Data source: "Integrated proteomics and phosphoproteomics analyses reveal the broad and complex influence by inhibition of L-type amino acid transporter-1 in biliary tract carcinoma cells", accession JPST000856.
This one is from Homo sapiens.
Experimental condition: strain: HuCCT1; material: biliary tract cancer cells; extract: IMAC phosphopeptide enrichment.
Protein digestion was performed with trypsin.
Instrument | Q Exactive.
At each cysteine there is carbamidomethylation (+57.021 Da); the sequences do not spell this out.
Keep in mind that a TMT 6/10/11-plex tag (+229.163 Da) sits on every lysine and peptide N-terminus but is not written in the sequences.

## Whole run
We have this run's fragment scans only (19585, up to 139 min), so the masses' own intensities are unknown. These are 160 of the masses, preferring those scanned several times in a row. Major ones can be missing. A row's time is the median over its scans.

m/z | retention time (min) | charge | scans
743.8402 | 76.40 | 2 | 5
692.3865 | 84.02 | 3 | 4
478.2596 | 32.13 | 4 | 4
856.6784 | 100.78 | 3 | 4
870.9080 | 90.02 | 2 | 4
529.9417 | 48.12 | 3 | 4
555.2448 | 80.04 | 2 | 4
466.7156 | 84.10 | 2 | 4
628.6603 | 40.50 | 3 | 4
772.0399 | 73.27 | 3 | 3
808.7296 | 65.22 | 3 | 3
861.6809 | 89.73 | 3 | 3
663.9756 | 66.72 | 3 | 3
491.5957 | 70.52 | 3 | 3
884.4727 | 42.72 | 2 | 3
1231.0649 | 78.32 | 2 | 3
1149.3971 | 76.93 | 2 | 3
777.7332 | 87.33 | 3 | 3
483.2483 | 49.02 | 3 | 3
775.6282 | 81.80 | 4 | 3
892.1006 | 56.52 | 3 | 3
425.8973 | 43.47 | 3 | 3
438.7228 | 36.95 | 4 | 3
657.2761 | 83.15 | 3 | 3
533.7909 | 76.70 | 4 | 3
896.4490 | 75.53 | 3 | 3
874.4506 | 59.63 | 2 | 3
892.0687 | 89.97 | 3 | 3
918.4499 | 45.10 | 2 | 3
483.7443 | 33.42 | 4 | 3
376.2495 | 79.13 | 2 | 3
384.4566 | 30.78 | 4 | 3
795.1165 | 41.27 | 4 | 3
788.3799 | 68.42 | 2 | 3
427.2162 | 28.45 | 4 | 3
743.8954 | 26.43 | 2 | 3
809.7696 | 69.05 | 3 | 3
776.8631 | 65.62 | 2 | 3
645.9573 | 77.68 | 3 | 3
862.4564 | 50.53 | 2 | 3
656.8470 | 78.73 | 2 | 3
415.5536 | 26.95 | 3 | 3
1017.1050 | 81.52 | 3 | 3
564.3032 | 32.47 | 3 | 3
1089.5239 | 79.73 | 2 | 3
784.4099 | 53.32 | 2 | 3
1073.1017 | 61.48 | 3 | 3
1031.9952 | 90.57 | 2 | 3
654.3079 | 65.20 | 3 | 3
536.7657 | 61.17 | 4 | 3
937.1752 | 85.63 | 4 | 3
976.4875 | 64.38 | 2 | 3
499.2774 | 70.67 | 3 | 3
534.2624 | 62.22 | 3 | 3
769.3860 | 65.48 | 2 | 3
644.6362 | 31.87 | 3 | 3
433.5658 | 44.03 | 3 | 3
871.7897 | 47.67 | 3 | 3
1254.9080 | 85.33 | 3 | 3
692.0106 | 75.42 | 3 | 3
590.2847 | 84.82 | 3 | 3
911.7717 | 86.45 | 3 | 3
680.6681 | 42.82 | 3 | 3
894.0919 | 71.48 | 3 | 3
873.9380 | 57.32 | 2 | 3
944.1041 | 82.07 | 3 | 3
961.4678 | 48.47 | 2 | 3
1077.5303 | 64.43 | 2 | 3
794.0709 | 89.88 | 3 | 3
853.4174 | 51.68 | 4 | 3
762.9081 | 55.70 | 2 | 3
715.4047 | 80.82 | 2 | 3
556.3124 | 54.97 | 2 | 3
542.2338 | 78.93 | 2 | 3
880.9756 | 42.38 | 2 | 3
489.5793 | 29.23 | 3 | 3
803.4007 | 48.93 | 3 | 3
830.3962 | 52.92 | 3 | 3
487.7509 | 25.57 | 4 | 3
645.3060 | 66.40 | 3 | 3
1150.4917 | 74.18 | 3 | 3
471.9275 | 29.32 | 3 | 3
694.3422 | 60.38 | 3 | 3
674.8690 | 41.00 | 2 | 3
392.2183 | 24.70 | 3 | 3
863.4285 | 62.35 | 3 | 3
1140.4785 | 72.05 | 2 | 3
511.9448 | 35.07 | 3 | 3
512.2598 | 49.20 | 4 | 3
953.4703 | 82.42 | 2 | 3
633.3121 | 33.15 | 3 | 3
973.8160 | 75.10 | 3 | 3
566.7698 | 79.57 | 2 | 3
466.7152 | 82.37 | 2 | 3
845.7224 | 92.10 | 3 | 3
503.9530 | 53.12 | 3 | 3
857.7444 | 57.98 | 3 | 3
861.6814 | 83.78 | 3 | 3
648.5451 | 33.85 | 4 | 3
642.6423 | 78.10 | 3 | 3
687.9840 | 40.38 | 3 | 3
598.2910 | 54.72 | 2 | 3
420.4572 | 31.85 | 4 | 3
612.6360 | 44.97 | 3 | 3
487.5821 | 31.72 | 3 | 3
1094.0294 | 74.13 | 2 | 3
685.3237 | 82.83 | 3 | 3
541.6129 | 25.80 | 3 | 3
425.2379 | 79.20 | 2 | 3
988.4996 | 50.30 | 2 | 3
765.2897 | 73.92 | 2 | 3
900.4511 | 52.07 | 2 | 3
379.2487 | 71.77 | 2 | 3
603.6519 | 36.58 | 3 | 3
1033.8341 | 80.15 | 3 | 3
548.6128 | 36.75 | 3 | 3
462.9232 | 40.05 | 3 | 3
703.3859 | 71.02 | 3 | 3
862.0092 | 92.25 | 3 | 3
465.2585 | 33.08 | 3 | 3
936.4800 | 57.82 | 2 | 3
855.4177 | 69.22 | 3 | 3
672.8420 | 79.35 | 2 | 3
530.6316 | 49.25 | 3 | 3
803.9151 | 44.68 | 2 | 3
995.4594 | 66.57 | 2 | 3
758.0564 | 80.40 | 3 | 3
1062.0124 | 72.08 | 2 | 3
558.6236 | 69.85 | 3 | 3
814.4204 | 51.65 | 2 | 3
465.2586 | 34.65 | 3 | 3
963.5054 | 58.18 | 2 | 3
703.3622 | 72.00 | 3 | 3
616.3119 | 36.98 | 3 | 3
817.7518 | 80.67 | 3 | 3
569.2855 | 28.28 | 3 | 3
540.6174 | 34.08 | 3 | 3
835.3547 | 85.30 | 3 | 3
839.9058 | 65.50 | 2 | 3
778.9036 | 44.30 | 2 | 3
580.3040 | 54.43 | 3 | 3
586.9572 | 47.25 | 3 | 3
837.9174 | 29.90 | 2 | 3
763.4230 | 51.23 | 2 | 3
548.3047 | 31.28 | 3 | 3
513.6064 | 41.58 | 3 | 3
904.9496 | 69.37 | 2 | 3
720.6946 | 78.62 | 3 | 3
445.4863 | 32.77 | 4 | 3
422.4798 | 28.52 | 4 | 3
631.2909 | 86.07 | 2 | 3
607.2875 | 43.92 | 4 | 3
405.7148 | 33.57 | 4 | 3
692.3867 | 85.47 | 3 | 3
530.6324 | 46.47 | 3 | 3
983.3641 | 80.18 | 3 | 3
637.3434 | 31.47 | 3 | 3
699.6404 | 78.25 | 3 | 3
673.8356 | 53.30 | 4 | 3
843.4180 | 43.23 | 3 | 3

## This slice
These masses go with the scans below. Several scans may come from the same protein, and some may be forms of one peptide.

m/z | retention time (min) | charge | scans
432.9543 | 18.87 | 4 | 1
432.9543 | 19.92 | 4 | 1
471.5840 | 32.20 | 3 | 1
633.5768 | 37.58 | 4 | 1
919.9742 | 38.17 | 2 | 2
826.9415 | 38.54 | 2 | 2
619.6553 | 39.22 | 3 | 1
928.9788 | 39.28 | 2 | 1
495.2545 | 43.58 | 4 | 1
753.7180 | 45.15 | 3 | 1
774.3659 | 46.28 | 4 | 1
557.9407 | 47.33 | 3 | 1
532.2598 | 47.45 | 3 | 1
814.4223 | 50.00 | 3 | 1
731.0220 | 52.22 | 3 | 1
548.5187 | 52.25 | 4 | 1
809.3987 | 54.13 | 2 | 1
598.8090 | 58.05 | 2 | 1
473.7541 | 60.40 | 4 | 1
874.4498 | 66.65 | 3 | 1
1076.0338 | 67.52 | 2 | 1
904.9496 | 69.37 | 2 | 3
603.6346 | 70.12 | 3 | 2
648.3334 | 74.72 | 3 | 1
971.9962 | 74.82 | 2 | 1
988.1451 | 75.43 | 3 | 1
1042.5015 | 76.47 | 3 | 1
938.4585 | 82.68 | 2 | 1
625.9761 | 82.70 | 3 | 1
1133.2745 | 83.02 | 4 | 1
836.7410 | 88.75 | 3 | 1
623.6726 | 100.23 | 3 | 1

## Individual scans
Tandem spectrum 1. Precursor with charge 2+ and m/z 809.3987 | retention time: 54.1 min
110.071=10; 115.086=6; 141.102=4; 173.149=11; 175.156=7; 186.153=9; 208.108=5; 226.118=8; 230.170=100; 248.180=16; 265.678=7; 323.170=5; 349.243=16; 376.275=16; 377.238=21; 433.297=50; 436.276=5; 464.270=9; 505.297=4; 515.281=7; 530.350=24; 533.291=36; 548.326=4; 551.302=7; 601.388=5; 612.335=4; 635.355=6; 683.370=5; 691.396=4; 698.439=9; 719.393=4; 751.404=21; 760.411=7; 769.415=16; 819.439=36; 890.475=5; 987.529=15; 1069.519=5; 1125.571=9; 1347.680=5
Labelled peaks:
ion	m/z
y1	376.28
y2	433.30
y3	548.33
y4	635.36
y6	819.44
y7	890.48
y8	987.53
b1	377.24
b2	464.27
b3-H3PO4	533.29
a1	349.24
a2	436.28
p-H3PO4^2	760.41
cleaved tag	230.17
Rank 1: FSS(+79.97)PAPSSDGK, probability 99%

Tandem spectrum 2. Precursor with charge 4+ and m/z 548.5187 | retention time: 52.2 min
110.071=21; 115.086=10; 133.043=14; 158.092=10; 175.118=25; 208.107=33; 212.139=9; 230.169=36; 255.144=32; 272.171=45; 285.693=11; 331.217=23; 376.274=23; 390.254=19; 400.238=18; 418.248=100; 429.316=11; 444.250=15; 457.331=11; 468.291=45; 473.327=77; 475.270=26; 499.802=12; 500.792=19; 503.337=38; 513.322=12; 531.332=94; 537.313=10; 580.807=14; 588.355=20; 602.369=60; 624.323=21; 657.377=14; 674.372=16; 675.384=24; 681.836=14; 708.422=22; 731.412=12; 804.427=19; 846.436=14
Labelled peaks:
ion	m/z
y1	175.12
y2	272.17
y4	468.29
b1	331.22
b2	418.25
b3	531.33
b4	602.37
b5	731.41
b6	846.44
y1-NH3	158.09
y2-NH3	255.14
y5-H3PO4	537.31
y6-H3PO4	674.37
y8-H3PO4^2	444.25
y9-H3PO4^2	500.79
y10-H3PO4^2	580.81
y11-H3PO4^2	624.32
y12-H3PO4^2	681.84
b2-H2O	400.24
b3-H2O	513.32
a2	390.25
a3	503.34
immonium H	110.07
immonium C(cam)	133.04
cleaved tag	230.17
Rank 1: TSLAEDSCLGRHS(+79.97)PVPR, probability 99%

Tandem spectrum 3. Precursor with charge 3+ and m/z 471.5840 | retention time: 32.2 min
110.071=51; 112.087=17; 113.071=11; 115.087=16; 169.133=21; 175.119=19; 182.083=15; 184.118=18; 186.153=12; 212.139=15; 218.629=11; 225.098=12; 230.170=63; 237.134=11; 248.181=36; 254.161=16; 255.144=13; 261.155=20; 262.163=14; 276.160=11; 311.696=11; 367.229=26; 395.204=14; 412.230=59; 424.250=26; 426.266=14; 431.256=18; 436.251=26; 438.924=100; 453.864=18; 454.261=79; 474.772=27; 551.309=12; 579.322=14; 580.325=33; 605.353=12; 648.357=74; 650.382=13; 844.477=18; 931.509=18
Labelled peaks:
ion	m/z
y1	175.12
b1	367.23
b1^2	184.12
b2	454.26
b3	551.31
b3^2	276.16
b4	650.38
y4-H3PO4	412.23
y8-H3PO4^2	431.26
y9-H3PO4^2	474.77
b2-H2O	436.25
b2-H2O^2	218.63
a2	426.27
p-H3PO4^3	438.92
internal PR	254.16
immonium H	110.07
immonium R-NH3	112.09
cleaved tag	230.17
Rank 1: HSPVPRPAS(+79.97)R, probability 99%

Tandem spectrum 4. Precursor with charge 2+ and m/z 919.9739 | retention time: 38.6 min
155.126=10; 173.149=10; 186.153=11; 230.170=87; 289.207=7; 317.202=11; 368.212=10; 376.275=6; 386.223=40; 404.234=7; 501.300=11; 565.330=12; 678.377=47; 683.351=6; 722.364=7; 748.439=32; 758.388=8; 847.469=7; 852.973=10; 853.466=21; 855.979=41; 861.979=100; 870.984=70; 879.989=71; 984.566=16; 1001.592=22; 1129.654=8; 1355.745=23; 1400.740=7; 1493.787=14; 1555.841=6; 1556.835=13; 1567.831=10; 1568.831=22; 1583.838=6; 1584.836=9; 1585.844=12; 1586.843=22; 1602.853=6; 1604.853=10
Labelled peaks:
ion	m/z
y1	376.28
y5	748.44
y7	1001.59
y7^2	501.30
y8	1129.65
y8^2	565.33
y10	1355.75
y10^2	678.38
b1	317.20
y7-NH3	984.57
b2-H3PO4	386.22
b11-H3PO4^2	683.35
a1	289.21
p-H3PO4^2	870.98
cleaved tag	230.17
Rank 1: SS(+79.97)PEQPRPSTSK, probability 99%

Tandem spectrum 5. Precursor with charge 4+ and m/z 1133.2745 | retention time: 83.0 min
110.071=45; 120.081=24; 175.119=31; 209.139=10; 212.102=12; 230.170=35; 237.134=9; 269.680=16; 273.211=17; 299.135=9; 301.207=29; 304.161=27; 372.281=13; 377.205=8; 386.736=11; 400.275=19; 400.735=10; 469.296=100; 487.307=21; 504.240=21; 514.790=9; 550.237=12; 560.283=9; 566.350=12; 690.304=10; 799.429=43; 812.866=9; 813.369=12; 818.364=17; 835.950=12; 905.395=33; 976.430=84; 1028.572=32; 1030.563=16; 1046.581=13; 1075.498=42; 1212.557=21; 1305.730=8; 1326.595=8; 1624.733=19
Labelled peaks:
ion	m/z
y1	175.12
y2	304.16
y4	504.24
y6	690.30
y8	818.36
y9	905.40
y10	976.43
y11	1075.50
y12	1212.56
y13	1326.60
y16	1624.73
y16^2	812.87
b1	301.21
b2	400.28
b3-H3PO4	469.30
b4-H3PO4	566.35
b6-H3PO4^2	400.74
b8-H3PO4	1028.57
b8-H3PO4^2	514.79
a1	273.21
a2	372.28
internal HV-CO	209.14
internal PN	212.10
internal HV	237.13
internal PNS	299.14
internal PNSNH	550.24
internal PPHLD	560.28
immonium H	110.07
immonium F	120.08
cleaved tag	230.17
y16^2 13C	813.37
Rank 1: AVS(+79.97)PPHLDGPPS(+79.97)PRS(+79.97)PVIGSEVFLPNSNHVASGAGEAEER, probability 55% / AVS(+79.97)PPHLDGPPSPRS(+79.97)PVIGS(+79.97)EVFLPNSNHVASGAGEAEER, probability 15% / AVS(+79.97)PPHLDGPPS(+79.97)PRSPVIGS(+79.97)EVFLPNSNHVASGAGEAEER, probability 15%

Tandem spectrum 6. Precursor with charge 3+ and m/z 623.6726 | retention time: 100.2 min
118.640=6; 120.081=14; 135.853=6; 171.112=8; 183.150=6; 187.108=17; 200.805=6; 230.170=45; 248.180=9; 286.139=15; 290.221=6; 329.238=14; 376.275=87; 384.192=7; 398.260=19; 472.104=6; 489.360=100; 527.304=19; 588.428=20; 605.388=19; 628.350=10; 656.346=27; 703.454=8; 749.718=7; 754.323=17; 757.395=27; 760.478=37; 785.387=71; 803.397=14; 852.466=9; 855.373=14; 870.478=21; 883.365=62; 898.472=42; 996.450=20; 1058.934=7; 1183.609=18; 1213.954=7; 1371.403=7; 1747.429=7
Labelled peaks:
ion	m/z
y1	376.28
y2	489.36
y3	588.43
y4	703.45
y5	760.48
b1	329.24
b4	754.32
b5	883.37
b6	996.45
b2-H3PO4	398.26
b3-H3PO4	527.30
b4-H3PO4	656.35
b5-H3PO4	785.39
b6-H3PO4	898.47
b9-H3PO4	1183.61
a5	855.37
internal LG	171.11
internal LGD	286.14
cleaved tag	230.17
Rank 1: VS(+79.97)EEELLGDVLK, probability 99%

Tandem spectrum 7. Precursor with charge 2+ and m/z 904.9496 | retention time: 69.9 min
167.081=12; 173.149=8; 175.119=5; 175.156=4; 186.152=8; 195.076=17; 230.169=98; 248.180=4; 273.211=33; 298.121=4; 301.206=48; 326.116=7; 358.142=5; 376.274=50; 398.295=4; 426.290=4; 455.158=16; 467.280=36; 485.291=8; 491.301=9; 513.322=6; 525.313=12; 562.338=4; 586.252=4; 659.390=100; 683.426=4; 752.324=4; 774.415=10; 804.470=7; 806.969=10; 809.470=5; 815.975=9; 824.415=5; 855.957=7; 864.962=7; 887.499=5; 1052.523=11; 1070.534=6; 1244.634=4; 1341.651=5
Labelled peaks:
ion	m/z
y1	376.27
y2	491.30
y3	562.34
y4	659.39
y5	774.42
y6	887.50
y9	1244.63
b1	301.21
b3-H3PO4	467.28
b6-H3PO4	824.42
b8-H3PO4	1052.52
a1	273.21
p-H3PO4^2	855.96
internal PME	358.14
internal PMEID	586.25
cleaved tag	230.17
Rank 1: APS(+79.97)PMEIDPADK, probability 99%

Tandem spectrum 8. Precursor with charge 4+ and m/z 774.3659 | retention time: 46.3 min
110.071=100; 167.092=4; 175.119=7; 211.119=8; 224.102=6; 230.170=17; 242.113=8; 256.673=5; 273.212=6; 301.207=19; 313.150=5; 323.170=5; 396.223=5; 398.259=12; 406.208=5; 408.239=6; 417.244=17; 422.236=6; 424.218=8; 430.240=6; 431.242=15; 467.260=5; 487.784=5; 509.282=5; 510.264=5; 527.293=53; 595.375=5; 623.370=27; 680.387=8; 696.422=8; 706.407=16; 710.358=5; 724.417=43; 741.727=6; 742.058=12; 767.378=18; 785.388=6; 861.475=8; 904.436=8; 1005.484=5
Labelled peaks:
ion	m/z
y1	175.12
y4	430.24
y5	527.29
b1	301.21
b2	398.26
b4	623.37
b5	724.42
b6	861.48
b6^2	431.24
b7^2	487.78
y5-H2O	509.28
y5-NH3	510.26
y8-H3PO4	710.36
y9-H3PO4	767.38
y10-H3PO4	904.44
y11-H3PO4	1005.48
b5-H2O	706.41
b6-H2O^2	422.24
a1	273.21
a4	595.38
a5	696.42
internal PSG-H2O	224.10
internal PSG	242.11
internal PSGA	313.15
internal PPQ	323.17
internal PPQT	424.22
immonium H	110.07
cleaved tag	230.17
Rank 1: APPQTHLPSGASSGTGSASATHGGGS(+79.97)PPGTR, probability 90%

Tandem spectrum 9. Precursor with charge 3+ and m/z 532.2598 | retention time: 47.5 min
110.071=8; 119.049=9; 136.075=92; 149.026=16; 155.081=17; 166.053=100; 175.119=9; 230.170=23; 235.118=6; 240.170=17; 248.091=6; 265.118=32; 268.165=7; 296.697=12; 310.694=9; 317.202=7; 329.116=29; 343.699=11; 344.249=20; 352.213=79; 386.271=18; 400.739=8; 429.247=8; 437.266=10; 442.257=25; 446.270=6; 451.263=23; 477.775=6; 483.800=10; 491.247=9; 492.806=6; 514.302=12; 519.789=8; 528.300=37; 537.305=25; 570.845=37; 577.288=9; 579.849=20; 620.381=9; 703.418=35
Labelled peaks: no ion series assigned
Rank 1: unidentified

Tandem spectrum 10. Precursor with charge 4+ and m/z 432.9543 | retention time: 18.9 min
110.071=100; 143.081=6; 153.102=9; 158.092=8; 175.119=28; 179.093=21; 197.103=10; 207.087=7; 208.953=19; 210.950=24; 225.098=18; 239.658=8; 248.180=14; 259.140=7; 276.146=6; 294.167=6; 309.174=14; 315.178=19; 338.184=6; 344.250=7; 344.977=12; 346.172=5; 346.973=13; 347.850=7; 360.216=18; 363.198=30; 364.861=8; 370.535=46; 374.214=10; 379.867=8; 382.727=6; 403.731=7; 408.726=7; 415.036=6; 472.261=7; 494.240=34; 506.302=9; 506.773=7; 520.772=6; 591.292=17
Labelled peaks:
ion	m/z
y1	175.12
y3	363.20
y4	494.24
y5	591.29
b4^2	374.21
y1-NH3	158.09
y2-NH3	259.14
y3-NH3	346.17
b2-NH3	506.30
b5-H3PO4^2	408.73
b7-H3PO4^2	520.77
internal HS-CO	197.10
internal HS-H2O	207.09
internal HS	225.10
immonium H	110.07
Rank 1: RHSHS(+79.97)HSPMSTR, probability 50% / RHSHSHS(+79.97)PMSTR, probability 45% / RHS(+79.97)HSHSPMSTR, probability 5%

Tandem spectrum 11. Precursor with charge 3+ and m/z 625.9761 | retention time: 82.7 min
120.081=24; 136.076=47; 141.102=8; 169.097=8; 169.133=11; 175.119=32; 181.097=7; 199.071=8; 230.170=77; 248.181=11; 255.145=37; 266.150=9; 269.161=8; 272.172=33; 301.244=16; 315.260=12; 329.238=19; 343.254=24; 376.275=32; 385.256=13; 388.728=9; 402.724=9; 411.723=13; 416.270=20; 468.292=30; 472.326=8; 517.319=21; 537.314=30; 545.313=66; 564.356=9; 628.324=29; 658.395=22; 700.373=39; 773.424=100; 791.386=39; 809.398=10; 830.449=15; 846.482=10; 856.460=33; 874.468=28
Labelled peaks:
ion	m/z
y1	175.12
y2	272.17
y3	385.26
b1	329.24
b2	416.27
b3	545.31
b4	658.40
b5	773.42
b6	874.47
y2-NH3	255.15
y4-H3PO4	468.29
y5-H3PO4	628.32
y6-H3PO4	791.39
b6-H2O	856.46
a1	301.24
a3	517.32
a6	846.48
immonium Y	136.08
cleaved tag	230.17
Rank 1: VSELDTIYCT(+79.97)LPR, probability 99%

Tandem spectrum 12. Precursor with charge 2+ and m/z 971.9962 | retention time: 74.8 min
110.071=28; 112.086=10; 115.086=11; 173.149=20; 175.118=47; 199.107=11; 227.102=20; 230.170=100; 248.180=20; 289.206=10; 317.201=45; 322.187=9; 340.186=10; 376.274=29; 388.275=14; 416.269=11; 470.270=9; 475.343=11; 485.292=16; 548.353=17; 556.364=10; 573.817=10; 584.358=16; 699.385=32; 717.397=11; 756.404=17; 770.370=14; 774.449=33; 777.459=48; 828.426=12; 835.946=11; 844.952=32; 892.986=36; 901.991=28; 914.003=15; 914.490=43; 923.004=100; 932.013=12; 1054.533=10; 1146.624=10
Labelled peaks:
ion	m/z
y1	175.12
y2	322.19
y4	548.35
y6	774.45
y9	1146.62
y9^2	573.82
b1	317.20
b2	416.27
b3-H3PO4	485.29
b4-H3PO4	584.36
b5-H3PO4	699.39
b6-H3PO4	828.43
b13-H3PO4^2	835.95
a1	289.21
a2	388.28
p-H3PO4^2	923.00
internal PE-CO	199.11
internal PE	227.10
internal PEL	340.19
immonium R-NH3	112.09
cleaved tag	230.17
Rank 1: SVS(+79.97)VDESRPELIFR, probability 98%

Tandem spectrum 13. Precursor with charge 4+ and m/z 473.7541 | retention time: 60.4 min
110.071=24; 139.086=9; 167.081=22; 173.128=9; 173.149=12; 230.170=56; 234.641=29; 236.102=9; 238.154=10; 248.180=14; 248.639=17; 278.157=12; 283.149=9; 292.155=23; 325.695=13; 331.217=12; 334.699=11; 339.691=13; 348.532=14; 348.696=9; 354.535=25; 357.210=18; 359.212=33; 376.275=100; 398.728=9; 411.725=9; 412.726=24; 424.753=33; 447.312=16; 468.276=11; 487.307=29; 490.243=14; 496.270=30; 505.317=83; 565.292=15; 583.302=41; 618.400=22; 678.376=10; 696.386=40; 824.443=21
Labelled peaks:
ion	m/z
y1	376.28
y2	505.32
y3	618.40
b1	359.21
b2	496.27
b2^2	248.64
b3	583.30
b3^2	292.16
b4	696.39
b4^2	348.70
b5	824.44
b5^2	412.73
y2-H2O	487.31
b3-H2O	565.29
b3-H2O^2	283.15
b4-H2O	678.38
b4-H2O^2	339.69
a1	331.22
a2	468.28
immonium H	110.07
cleaved tag	230.17
Rank 1: EHSLQVS(+79.97)PSLEK, probability 85% / EHSLQVSPS(+79.97)LEK, probability 15%

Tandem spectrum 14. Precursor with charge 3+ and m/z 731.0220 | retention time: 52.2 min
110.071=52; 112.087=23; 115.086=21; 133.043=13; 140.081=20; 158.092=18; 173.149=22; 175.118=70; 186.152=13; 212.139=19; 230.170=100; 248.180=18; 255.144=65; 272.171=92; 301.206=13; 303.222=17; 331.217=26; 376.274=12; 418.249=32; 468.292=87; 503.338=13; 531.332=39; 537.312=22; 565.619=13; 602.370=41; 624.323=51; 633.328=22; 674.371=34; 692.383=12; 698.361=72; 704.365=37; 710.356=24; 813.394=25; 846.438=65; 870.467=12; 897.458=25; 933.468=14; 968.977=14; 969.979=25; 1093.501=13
The same neutral mass as scan 2, at another charge and at about the same time. Recurring here: scan 2's b1, b2, b3, b4, b6, y1, y2 and y4.
Labelled peaks:
ion	m/z
y1	175.12
y2	272.17
y4	468.29
b1	331.22
b2	418.25
b3	531.33
b4	602.37
b6	846.44
b7	933.47
b8	1093.50
b11^2	710.36
y1-NH3	158.09
y2-NH3	255.14
y5-H3PO4	537.31
y6-H3PO4	674.37
y11-H3PO4^2	624.32
b13-H3PO4^2	813.39
a1	303.22
a3	503.34
p-H3PO4^3	698.36
immonium H	110.07
immonium R-NH3	112.09
immonium C(cam)	133.04
cleaved tag	230.17
Rank 1: TSLAEDSCLGRHS(+79.97)PVPR, probability 99%

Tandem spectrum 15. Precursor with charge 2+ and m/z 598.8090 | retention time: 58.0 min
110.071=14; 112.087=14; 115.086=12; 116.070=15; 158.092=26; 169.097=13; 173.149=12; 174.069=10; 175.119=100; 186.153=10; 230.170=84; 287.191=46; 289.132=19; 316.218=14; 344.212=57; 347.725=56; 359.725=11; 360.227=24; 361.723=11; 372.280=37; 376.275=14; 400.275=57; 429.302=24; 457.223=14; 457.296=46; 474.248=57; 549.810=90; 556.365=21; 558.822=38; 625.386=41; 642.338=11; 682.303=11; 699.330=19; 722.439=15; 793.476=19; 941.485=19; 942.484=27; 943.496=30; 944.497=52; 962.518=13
Labelled peaks:
ion	m/z
y1	175.12
y4	474.25
b1	344.21
b2	457.30
b3	556.37
y1-NH3	158.09
y2-NH3	289.13
y4-NH3	457.22
y6-H3PO4	642.34
b4-H3PO4	625.39
b5-H3PO4	722.44
b6-H3PO4	793.48
a1	316.22
a2	429.30
internal PA	169.10
immonium R-NH3	112.09
cleaved tag	230.17
Rank 1: NLVS(+79.97)PAMR, probability 99%

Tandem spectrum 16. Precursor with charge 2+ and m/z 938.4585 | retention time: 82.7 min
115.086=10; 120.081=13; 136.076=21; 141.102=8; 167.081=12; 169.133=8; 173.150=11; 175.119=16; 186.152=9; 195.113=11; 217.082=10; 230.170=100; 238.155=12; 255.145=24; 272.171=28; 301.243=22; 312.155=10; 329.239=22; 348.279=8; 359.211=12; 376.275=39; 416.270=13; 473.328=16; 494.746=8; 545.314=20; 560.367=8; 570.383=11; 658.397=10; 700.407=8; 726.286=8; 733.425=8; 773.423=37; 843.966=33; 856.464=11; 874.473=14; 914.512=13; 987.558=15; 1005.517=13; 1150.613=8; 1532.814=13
The same neutral mass as scan 11, in a different charge state and at about the same time. Recurring here: that scan's b1, b2, b3, b4, b5, b6, y1 and y2.
Labelled peaks:
ion	m/z
y1	175.12
y2	272.17
b1	329.24
b2	416.27
b3	545.31
b4	658.40
b5	773.42
b6	874.47
b7	987.56
b8	1150.61
y2-NH3	255.15
y8-H3PO4	1005.52
b6-H2O	856.46
a1	301.24
internal SE	217.08
immonium Y	136.08
cleaved tag	230.17
Rank 1: VSELDTIYCT(+79.97)LPR, probability 99%

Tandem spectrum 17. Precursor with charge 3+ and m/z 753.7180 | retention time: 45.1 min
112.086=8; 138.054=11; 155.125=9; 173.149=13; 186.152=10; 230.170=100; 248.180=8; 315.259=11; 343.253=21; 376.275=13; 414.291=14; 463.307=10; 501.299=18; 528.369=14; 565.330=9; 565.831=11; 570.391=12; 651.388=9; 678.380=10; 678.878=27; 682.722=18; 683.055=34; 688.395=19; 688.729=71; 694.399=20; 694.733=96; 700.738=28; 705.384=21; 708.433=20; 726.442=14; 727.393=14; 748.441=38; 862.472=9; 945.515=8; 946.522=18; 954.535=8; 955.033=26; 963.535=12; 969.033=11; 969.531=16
Against scan 4, the neutral mass is about 420.20 Da heavier. The peaks in common include scan 4's y1, y5, y7^2, y8^2 and y10^2.
Labelled peaks:
ion	m/z
y1	376.28
y2	463.31
y4	651.39
y5	748.44
y7^2	501.30
y8^2	565.33
y10^2	678.38
b1	343.25
b2	414.29
b3	570.39
a1	315.26
immonium R-NH3	112.09
cleaved tag	230.17
y8^2 13C	565.83
Rank 1: LARS(+79.97)S(+79.97)PEQPRPSTSK, probability 99%

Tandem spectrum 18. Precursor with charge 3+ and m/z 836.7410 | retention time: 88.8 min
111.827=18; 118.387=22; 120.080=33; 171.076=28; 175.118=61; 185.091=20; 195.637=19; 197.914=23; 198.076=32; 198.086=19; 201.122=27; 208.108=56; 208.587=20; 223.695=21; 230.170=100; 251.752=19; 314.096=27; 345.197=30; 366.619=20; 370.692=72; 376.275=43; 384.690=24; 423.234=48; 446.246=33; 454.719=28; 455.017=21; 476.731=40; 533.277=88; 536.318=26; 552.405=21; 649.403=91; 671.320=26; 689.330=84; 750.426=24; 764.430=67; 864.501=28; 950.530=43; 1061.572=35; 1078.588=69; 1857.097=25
Labelled peaks:
ion	m/z
y1	175.12
y3	423.23
y4	536.32
y5	649.40
y6	764.43
y8	950.53
y9	1078.59
b1	345.20
b2	446.25
b3	533.28
b5-H3PO4	689.33
internal TV	201.12
immonium F	120.08
cleaved tag	230.17
Rank 1: DTSSS(+79.97)PTTGSTVQSVDLIFTR, probability 60% / DTSS(+79.97)SPTTGSTVQSVDLIFTR, probability 30%

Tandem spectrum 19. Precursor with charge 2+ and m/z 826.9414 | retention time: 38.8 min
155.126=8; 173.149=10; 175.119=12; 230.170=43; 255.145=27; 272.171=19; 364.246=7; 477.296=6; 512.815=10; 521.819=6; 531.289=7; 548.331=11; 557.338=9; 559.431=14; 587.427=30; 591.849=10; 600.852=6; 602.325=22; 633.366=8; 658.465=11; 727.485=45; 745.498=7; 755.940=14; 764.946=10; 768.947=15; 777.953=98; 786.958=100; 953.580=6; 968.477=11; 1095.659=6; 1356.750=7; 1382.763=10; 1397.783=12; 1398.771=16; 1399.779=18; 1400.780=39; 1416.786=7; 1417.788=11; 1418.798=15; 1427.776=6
Labelled peaks:
ion	m/z
y1	175.12
y2	272.17
y5	531.29
y6	602.33
b1	587.43
b2	658.47
y2-NH3	255.15
y10-H3PO4	968.48
b3-H3PO4	727.49
b5-H3PO4	953.58
b5-H3PO4^2	477.30
b6-H3PO4^2	512.82
b7-H3PO4	1095.66
b7-H3PO4^2	548.33
b8-H3PO4^2	591.85
a1	559.43
p-H3PO4^2	777.95
cleaved tag	230.17
Rank 1: KAS(+79.97)PEAASTPR, probability 99%

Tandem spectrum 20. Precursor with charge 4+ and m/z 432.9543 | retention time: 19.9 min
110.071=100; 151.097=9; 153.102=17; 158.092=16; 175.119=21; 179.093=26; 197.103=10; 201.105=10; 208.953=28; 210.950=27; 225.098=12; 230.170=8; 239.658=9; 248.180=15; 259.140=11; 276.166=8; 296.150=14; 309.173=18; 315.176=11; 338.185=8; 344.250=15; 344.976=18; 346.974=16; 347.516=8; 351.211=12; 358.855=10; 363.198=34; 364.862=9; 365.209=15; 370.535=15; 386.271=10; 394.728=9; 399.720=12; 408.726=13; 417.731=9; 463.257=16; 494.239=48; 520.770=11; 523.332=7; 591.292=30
Labelled peaks:
ion	m/z
y1	175.12
y2	276.17
y3	363.20
y4	494.24
y5	591.29
y5^2	296.15
b1	386.27
b2	523.33
y1-NH3	158.09
y2-NH3	259.14
b4-H3PO4^2	365.21
b5-H3PO4^2	408.73
b7-H3PO4^2	520.77
internal HS-CO	197.10
internal HS	225.10
immonium H	110.07
cleaved tag	230.17
Rank 1: RHS(+79.97)HSHSPMSTR, probability 55% / RHSHSHS(+79.97)PMSTR, probability 35% / RHSHS(+79.97)HSPMSTR, probability 10%

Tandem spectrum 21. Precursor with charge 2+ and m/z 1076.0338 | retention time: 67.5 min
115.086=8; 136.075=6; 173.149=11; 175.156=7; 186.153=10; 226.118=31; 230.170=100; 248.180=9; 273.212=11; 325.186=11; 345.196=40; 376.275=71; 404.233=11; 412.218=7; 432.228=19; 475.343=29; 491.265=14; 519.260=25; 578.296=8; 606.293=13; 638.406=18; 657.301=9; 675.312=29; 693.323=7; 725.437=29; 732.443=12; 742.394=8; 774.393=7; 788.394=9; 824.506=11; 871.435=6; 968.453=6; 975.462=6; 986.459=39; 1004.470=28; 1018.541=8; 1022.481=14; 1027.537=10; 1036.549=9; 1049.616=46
Labelled peaks:
ion	m/z
y1	376.28
y2	475.34
y3	638.41
y4	725.44
y5	824.51
y7	1049.62
b1	345.20
b2	432.23
b3	519.26
b4	606.29
b5	693.32
b5-H2O	675.31
b6-H2O	788.39
b8-H3PO4	1004.47
a2	404.23
a3	491.27
a4	578.30
internal PQ	226.12
internal PQV	325.19
internal PQVS	412.22
immonium Y	136.08
cleaved tag	230.17
Rank 1: DSSSSLT(+79.97)DPQVSYVK, probability 85% / DSSSS(+79.97)LTDPQVSYVK, probability 15%

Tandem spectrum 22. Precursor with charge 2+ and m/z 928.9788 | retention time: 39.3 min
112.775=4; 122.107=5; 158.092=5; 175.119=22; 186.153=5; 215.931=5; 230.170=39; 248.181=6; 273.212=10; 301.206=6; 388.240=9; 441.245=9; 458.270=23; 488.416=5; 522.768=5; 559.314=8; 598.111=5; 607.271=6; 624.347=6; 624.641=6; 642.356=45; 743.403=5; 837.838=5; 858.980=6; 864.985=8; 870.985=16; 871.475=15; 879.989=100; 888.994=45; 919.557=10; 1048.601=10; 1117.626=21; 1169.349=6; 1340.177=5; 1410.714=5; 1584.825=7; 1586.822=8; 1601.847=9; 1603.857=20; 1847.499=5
Labelled peaks:
ion	m/z
y1	175.12
y4	458.27
y6	642.36
b1	301.21
b2	388.24
b5	919.56
b6	1048.60
y1-NH3	158.09
y4-NH3	441.25
y6-H2O	624.35
b7-H3PO4	1117.63
b7-H3PO4^2	559.31
b11-H3PO4^2	743.40
a1	273.21
p-H3PO4^2	879.99
cleaved tag	230.17
Rank 1: ASSSKES(+79.97)PSPSVR, probability 99%

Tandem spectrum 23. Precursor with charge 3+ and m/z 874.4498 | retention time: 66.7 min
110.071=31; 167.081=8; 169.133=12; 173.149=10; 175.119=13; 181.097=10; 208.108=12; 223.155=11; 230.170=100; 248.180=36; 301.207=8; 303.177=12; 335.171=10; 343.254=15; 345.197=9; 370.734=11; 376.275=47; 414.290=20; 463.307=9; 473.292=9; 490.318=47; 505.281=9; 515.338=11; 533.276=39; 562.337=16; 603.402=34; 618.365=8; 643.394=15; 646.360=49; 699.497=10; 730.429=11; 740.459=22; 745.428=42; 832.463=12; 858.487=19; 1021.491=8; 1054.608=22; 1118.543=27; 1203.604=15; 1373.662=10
Labelled peaks:
ion	m/z
y1	376.28
y2	490.32
y3	603.40
y4	740.46
y4^2	370.73
b3	533.28
b4	646.36
b5	745.43
b6	832.46
b9	1203.60
y2-NH3	473.29
a3	505.28
a4	618.37
immonium H	110.07
cleaved tag	230.17
Rank 1: SSELVSQQDSS(+79.97)PVEVHINK, probability 75% / SSELVSQQDS(+79.97)SPVEVHINK, probability 25%

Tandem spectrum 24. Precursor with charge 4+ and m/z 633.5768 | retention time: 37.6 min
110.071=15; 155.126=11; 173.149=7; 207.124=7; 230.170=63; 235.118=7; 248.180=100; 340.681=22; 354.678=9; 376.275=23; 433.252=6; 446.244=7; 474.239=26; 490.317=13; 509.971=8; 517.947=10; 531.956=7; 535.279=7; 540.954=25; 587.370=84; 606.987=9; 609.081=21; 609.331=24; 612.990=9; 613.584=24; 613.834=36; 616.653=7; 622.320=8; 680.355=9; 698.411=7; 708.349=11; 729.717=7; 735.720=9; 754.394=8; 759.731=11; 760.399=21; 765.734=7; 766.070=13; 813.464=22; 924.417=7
Labelled peaks: no ion series assigned
Rank 1: no reliable match

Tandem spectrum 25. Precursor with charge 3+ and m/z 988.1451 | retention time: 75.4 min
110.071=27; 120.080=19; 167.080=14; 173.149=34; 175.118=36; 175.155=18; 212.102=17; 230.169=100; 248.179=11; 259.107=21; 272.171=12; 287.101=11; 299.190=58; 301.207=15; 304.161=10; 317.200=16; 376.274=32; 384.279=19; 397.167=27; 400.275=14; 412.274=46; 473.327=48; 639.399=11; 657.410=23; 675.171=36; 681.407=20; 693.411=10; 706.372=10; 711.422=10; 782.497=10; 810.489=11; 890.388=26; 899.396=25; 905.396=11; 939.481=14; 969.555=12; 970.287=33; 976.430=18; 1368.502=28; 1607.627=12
Labelled peaks:
ion	m/z
y1	175.12
y2	304.16
y9	905.40
y10	976.43
b1	397.17
b4	706.37
immonium H	110.07
immonium F	120.08
cleaved tag	230.17
Rank 1: S(+79.97)PVIGSEVFLPNSNHVASGAGEAEER, probability 60% / something unlisted, probability 40%

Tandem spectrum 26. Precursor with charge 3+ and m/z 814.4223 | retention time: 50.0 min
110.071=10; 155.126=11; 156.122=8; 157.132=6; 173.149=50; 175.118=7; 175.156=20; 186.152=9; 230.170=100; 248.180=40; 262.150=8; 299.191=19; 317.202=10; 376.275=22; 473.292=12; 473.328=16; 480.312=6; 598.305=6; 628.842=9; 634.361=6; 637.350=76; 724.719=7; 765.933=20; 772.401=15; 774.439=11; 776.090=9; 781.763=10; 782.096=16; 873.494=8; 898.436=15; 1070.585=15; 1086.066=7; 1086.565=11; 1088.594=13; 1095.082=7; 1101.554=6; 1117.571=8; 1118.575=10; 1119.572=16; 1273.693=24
Labelled peaks:
ion	m/z
y1	376.28
y3	634.36
y9	1273.69
y9^2	637.35
y11^2	873.49
b1	317.20
y9-NH3^2	628.84
b4-H3PO4	598.31
b6-H3PO4	1070.59
p-H3PO4^3	781.76
cleaved tag	230.17
p-H3PO4^3 13C	782.10
Rank 1: SPS(+79.97)DKDPSLGEREEK, probability 55% / S(+79.97)PSDKDPSLGEREEK, probability 35%

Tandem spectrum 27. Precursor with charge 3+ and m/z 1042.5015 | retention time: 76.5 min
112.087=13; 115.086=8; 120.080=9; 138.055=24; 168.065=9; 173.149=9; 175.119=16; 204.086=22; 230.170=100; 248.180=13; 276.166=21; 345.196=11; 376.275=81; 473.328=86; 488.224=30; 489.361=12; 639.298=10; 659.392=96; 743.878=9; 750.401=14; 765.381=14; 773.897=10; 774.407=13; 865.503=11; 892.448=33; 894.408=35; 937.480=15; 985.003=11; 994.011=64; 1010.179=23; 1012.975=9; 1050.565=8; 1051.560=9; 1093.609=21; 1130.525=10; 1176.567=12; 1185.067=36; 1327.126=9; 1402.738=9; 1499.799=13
Labelled peaks:
ion	m/z
y1	376.28
y4	659.39
b1	345.20
b7	1130.53
b8^2	639.30
b10^2	773.90
b10-NH3^2	765.38
b13-H3PO4^2	892.45
b18-H3PO4^2	1185.07
immonium R-NH3	112.09
immonium F	120.08
cleaved tag	230.17
Rank 1: DRENQEEFLRAPS(+79.97)PMEIDPADK, probability 90%

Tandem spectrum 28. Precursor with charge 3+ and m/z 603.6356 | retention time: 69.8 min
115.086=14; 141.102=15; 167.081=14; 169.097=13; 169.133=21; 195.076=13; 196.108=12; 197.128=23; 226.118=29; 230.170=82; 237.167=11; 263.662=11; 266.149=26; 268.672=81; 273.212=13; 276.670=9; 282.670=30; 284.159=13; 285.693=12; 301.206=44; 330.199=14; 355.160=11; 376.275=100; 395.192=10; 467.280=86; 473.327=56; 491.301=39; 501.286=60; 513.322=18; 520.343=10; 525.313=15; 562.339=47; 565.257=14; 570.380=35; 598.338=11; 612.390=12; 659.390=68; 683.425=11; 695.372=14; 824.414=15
Same neutral mass as scan 7, at another charge and at about the same time. The peaks in common include scan 7's b1, y1, y2, y3 and y4.
Labelled peaks:
ion	m/z
y1	376.28
y2	491.30
y3	562.34
y4	659.39
y4^2	330.20
b1	301.21
b3	565.26
b3-H3PO4	467.28
b5-H3PO4	695.37
b6-H3PO4	824.41
a1	273.21
internal PA-CO	141.10
internal PA	169.10
cleaved tag	230.17
Rank 1: APS(+79.97)PMEIDPADK, probability 99%

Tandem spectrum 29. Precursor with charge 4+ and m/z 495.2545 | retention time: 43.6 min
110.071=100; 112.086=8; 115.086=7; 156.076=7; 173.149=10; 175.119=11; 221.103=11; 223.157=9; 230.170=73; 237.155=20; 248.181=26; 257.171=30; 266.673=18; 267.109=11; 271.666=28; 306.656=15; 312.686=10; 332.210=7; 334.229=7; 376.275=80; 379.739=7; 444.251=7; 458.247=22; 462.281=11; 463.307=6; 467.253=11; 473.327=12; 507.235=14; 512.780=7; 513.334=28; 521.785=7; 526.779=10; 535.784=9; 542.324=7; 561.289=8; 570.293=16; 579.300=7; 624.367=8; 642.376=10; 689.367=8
Labelled peaks:
ion	m/z
y1	376.28
y2	513.33
y2^2	257.17
y3	642.38
b2^2	237.16
b6^2	507.24
y3-H2O	624.37
y3-H2O^2	312.69
b3-H3PO4	542.32
b3-H3PO4^2	271.67
b6-H3PO4^2	458.25
b7-H3PO4^2	526.78
b8-H3PO4^2	570.29
internal EH	267.11
immonium H	110.07
immonium R-NH3	112.09
cleaved tag	230.17
Rank 1: SRS(+79.97)PFEHSVEHK, probability 95%

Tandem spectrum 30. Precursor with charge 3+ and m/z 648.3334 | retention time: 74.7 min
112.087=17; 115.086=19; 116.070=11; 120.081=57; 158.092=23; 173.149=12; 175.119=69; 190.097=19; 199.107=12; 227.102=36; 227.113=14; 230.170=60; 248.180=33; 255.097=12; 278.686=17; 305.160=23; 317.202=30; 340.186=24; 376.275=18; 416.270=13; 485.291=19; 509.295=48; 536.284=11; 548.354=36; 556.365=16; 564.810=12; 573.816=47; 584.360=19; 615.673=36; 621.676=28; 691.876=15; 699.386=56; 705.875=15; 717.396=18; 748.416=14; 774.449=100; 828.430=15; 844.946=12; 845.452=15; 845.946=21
The same neutral mass as scan 12, in a different charge state and at about the same time. The peaks in common include scan 12's b1, b2, y1, y4, y6 and y9^2.
Labelled peaks:
ion	m/z
y1	175.12
y4	548.35
y6	774.45
y8^2	509.30
y9^2	573.82
b1	317.20
b2	416.27
y1-NH3	158.09
y2-NH3	305.16
y9-H2O^2	564.81
b3-H3PO4	485.29
b4-H3PO4	584.36
b5-H3PO4	699.39
b6-H3PO4	828.43
b8-H3PO4^2	536.28
b11-H3PO4^2	705.88
p-H3PO4^3	615.67
internal PE-CO	199.11
internal PE	227.10
internal PEL	340.19
immonium R-NH3	112.09
immonium F	120.08
cleaved tag	230.17
Rank 1: SVS(+79.97)VDESRPELIFR, probability 98%

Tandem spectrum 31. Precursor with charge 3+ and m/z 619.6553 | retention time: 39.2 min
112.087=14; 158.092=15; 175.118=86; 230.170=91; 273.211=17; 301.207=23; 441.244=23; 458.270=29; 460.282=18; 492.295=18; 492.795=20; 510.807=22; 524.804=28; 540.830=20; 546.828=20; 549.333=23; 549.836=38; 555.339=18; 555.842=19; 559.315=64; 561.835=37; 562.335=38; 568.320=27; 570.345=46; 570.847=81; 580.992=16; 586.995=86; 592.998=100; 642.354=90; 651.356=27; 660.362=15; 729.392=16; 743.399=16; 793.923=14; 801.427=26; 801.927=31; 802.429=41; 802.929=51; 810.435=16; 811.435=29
Same neutral mass as scan 22, in a different charge state and at about the same time. Recurring here: that scan's b1, y1, y4 and y6.
Labelled peaks:
ion	m/z
y1	175.12
y4	458.27
y6	642.35
b1	301.21
b5^2	460.28
b6^2	524.80
y1-NH3	158.09
y4-NH3	441.24
b7-H3PO4^2	559.32
b9-H3PO4^2	651.36
b11-H3PO4^2	743.40
a1	273.21
p-H3PO4^3	587.00
immonium R-NH3	112.09
cleaved tag	230.17
Rank 1: ASSSKES(+79.97)PSPSVR, probability 95%

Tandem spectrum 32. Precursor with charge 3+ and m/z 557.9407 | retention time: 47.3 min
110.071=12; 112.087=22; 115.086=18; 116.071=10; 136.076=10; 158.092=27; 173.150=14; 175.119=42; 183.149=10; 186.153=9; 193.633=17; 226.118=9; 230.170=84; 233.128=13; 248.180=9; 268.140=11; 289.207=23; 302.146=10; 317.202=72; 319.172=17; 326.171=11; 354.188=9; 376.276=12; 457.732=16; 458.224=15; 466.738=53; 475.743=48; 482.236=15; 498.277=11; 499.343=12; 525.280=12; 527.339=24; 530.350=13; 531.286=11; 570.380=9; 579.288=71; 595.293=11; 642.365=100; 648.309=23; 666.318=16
Labelled peaks:
ion	m/z
y1	175.12
y3	319.17
y4	482.24
y5	579.29
b1	317.20
b3	527.34
b4	642.37
y1-NH3	158.09
y3-NH3	302.15
y6-H3PO4	648.31
y8-H3PO4^2	466.74
b7-H3PO4^2	498.28
a1	289.21
a3	499.34
p-H3PO4^3	525.28
internal PLD	326.17
immonium R-NH3	112.09
immonium Y	136.08
cleaved tag	230.17
Rank 1: SPLDQRS(+79.97)PYGSR, probability 99%

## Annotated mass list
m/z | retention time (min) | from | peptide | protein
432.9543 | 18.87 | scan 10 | RHSHS(+79.97)HSPMSTR (site uncertain) | TRA2B
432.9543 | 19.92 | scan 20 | RHS(+79.97)HSHSPMSTR (site uncertain) | TRA2B
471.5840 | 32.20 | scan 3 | HSPVPRPAS(+79.97)R | NFATC2
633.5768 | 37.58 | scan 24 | no label | -
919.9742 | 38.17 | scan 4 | SS(+79.97)PEQPRPSTSK | PML
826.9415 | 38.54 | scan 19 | KAS(+79.97)PEAASTPR | PML
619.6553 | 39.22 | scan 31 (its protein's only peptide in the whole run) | ASSSKES(+79.97)PSPSVR | CC2D1B (rests on one peptide)
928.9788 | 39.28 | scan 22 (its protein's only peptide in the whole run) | ASSSKES(+79.97)PSPSVR | CC2D1B (rests on one peptide)
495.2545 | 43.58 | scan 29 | SRS(+79.97)PFEHSVEHK | CHD1
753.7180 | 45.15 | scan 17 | LARS(+79.97)S(+79.97)PEQPRPSTSK | PML
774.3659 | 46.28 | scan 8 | APPQTHLPSGASSGTGSASATHGGGS(+79.97)PPGTR | BAG6
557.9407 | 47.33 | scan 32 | SPLDQRS(+79.97)PYGSR | CHD1
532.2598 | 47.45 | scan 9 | no label | -
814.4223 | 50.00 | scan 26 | SPS(+79.97)DKDPSLGEREEK (site uncertain) | EXPH5
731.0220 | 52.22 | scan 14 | TSLAEDSCLGRHS(+79.97)PVPR | NFATC2
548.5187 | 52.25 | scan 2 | TSLAEDSCLGRHS(+79.97)PVPR | NFATC2
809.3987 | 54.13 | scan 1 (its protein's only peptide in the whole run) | FSS(+79.97)PAPSSDGK | PHF12 (rests on one peptide)
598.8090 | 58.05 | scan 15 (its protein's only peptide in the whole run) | NLVS(+79.97)PAMR | NCOA6 (rests on one peptide)
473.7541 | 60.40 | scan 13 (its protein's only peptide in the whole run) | EHSLQVS(+79.97)PSLEK (site uncertain) | KIF20A (rests on one peptide)
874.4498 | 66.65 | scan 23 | SSELVSQQDSS(+79.97)PVEVHINK (site uncertain) | EXPH5
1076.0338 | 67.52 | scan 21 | DSSSSLT(+79.97)DPQVSYVK (site uncertain) | FARP2
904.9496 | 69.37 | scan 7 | APS(+79.97)PMEIDPADK | EXPH5
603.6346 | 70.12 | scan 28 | APS(+79.97)PMEIDPADK | EXPH5
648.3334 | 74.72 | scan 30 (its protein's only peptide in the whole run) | SVS(+79.97)VDESRPELIFR | ATG2B (rests on one peptide)
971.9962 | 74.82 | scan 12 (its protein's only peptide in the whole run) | SVS(+79.97)VDESRPELIFR | ATG2B (rests on one peptide)
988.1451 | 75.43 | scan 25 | S(+79.97)PVIGSEVFLPNSNHVASGAGEAEER (uncertain) | PML, if the peptide is right
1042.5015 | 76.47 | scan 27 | DRENQEEFLRAPS(+79.97)PMEIDPADK | EXPH5
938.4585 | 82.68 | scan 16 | VSELDTIYCT(+79.97)LPR | EXPH5
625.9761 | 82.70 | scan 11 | VSELDTIYCT(+79.97)LPR | EXPH5
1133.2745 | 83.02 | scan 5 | AVS(+79.97)PPHLDGPPS(+79.97)PRS(+79.97)PVIGSEVFLPNSNHVASGAGEAEER (site uncertain) | PML
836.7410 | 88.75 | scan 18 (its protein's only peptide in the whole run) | DTSSS(+79.97)PTTGSTVQSVDLIFTR (site uncertain) | RWDD2B (rests on one peptide)
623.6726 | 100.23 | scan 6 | VS(+79.97)EEELLGDVLK | EIF3B

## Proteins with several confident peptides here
- Scans 2, 3 and 14: 2 peptides of Nuclear factor of activated T-cells, cytoplasmic 2 (NFATC2, Q13469). These scans cover residues 224-244 of its 925 residues.
- Scans 4, 5, 17 and 19: 4 peptides of Protein PML (PML, P29590). These scans cover residues 401-411 and 501-555 of its 882 residues. Scan 25 may belong here too.
- Scans 7, 11, 16, 23, 26, 27 and 28: 5 peptides of Exophilin-5 (EXPH5, Q8NEV8). These scans cover residues 381-402, 594-612, 910-924 and 1012-1024 of its 1989 residues.
- Scans 29 and 32: 2 peptides of Chromodomain-helicase-DNA-binding protein 1 (CHD1, O14646). These scans cover residues 1677-1698 of its 1710 residues.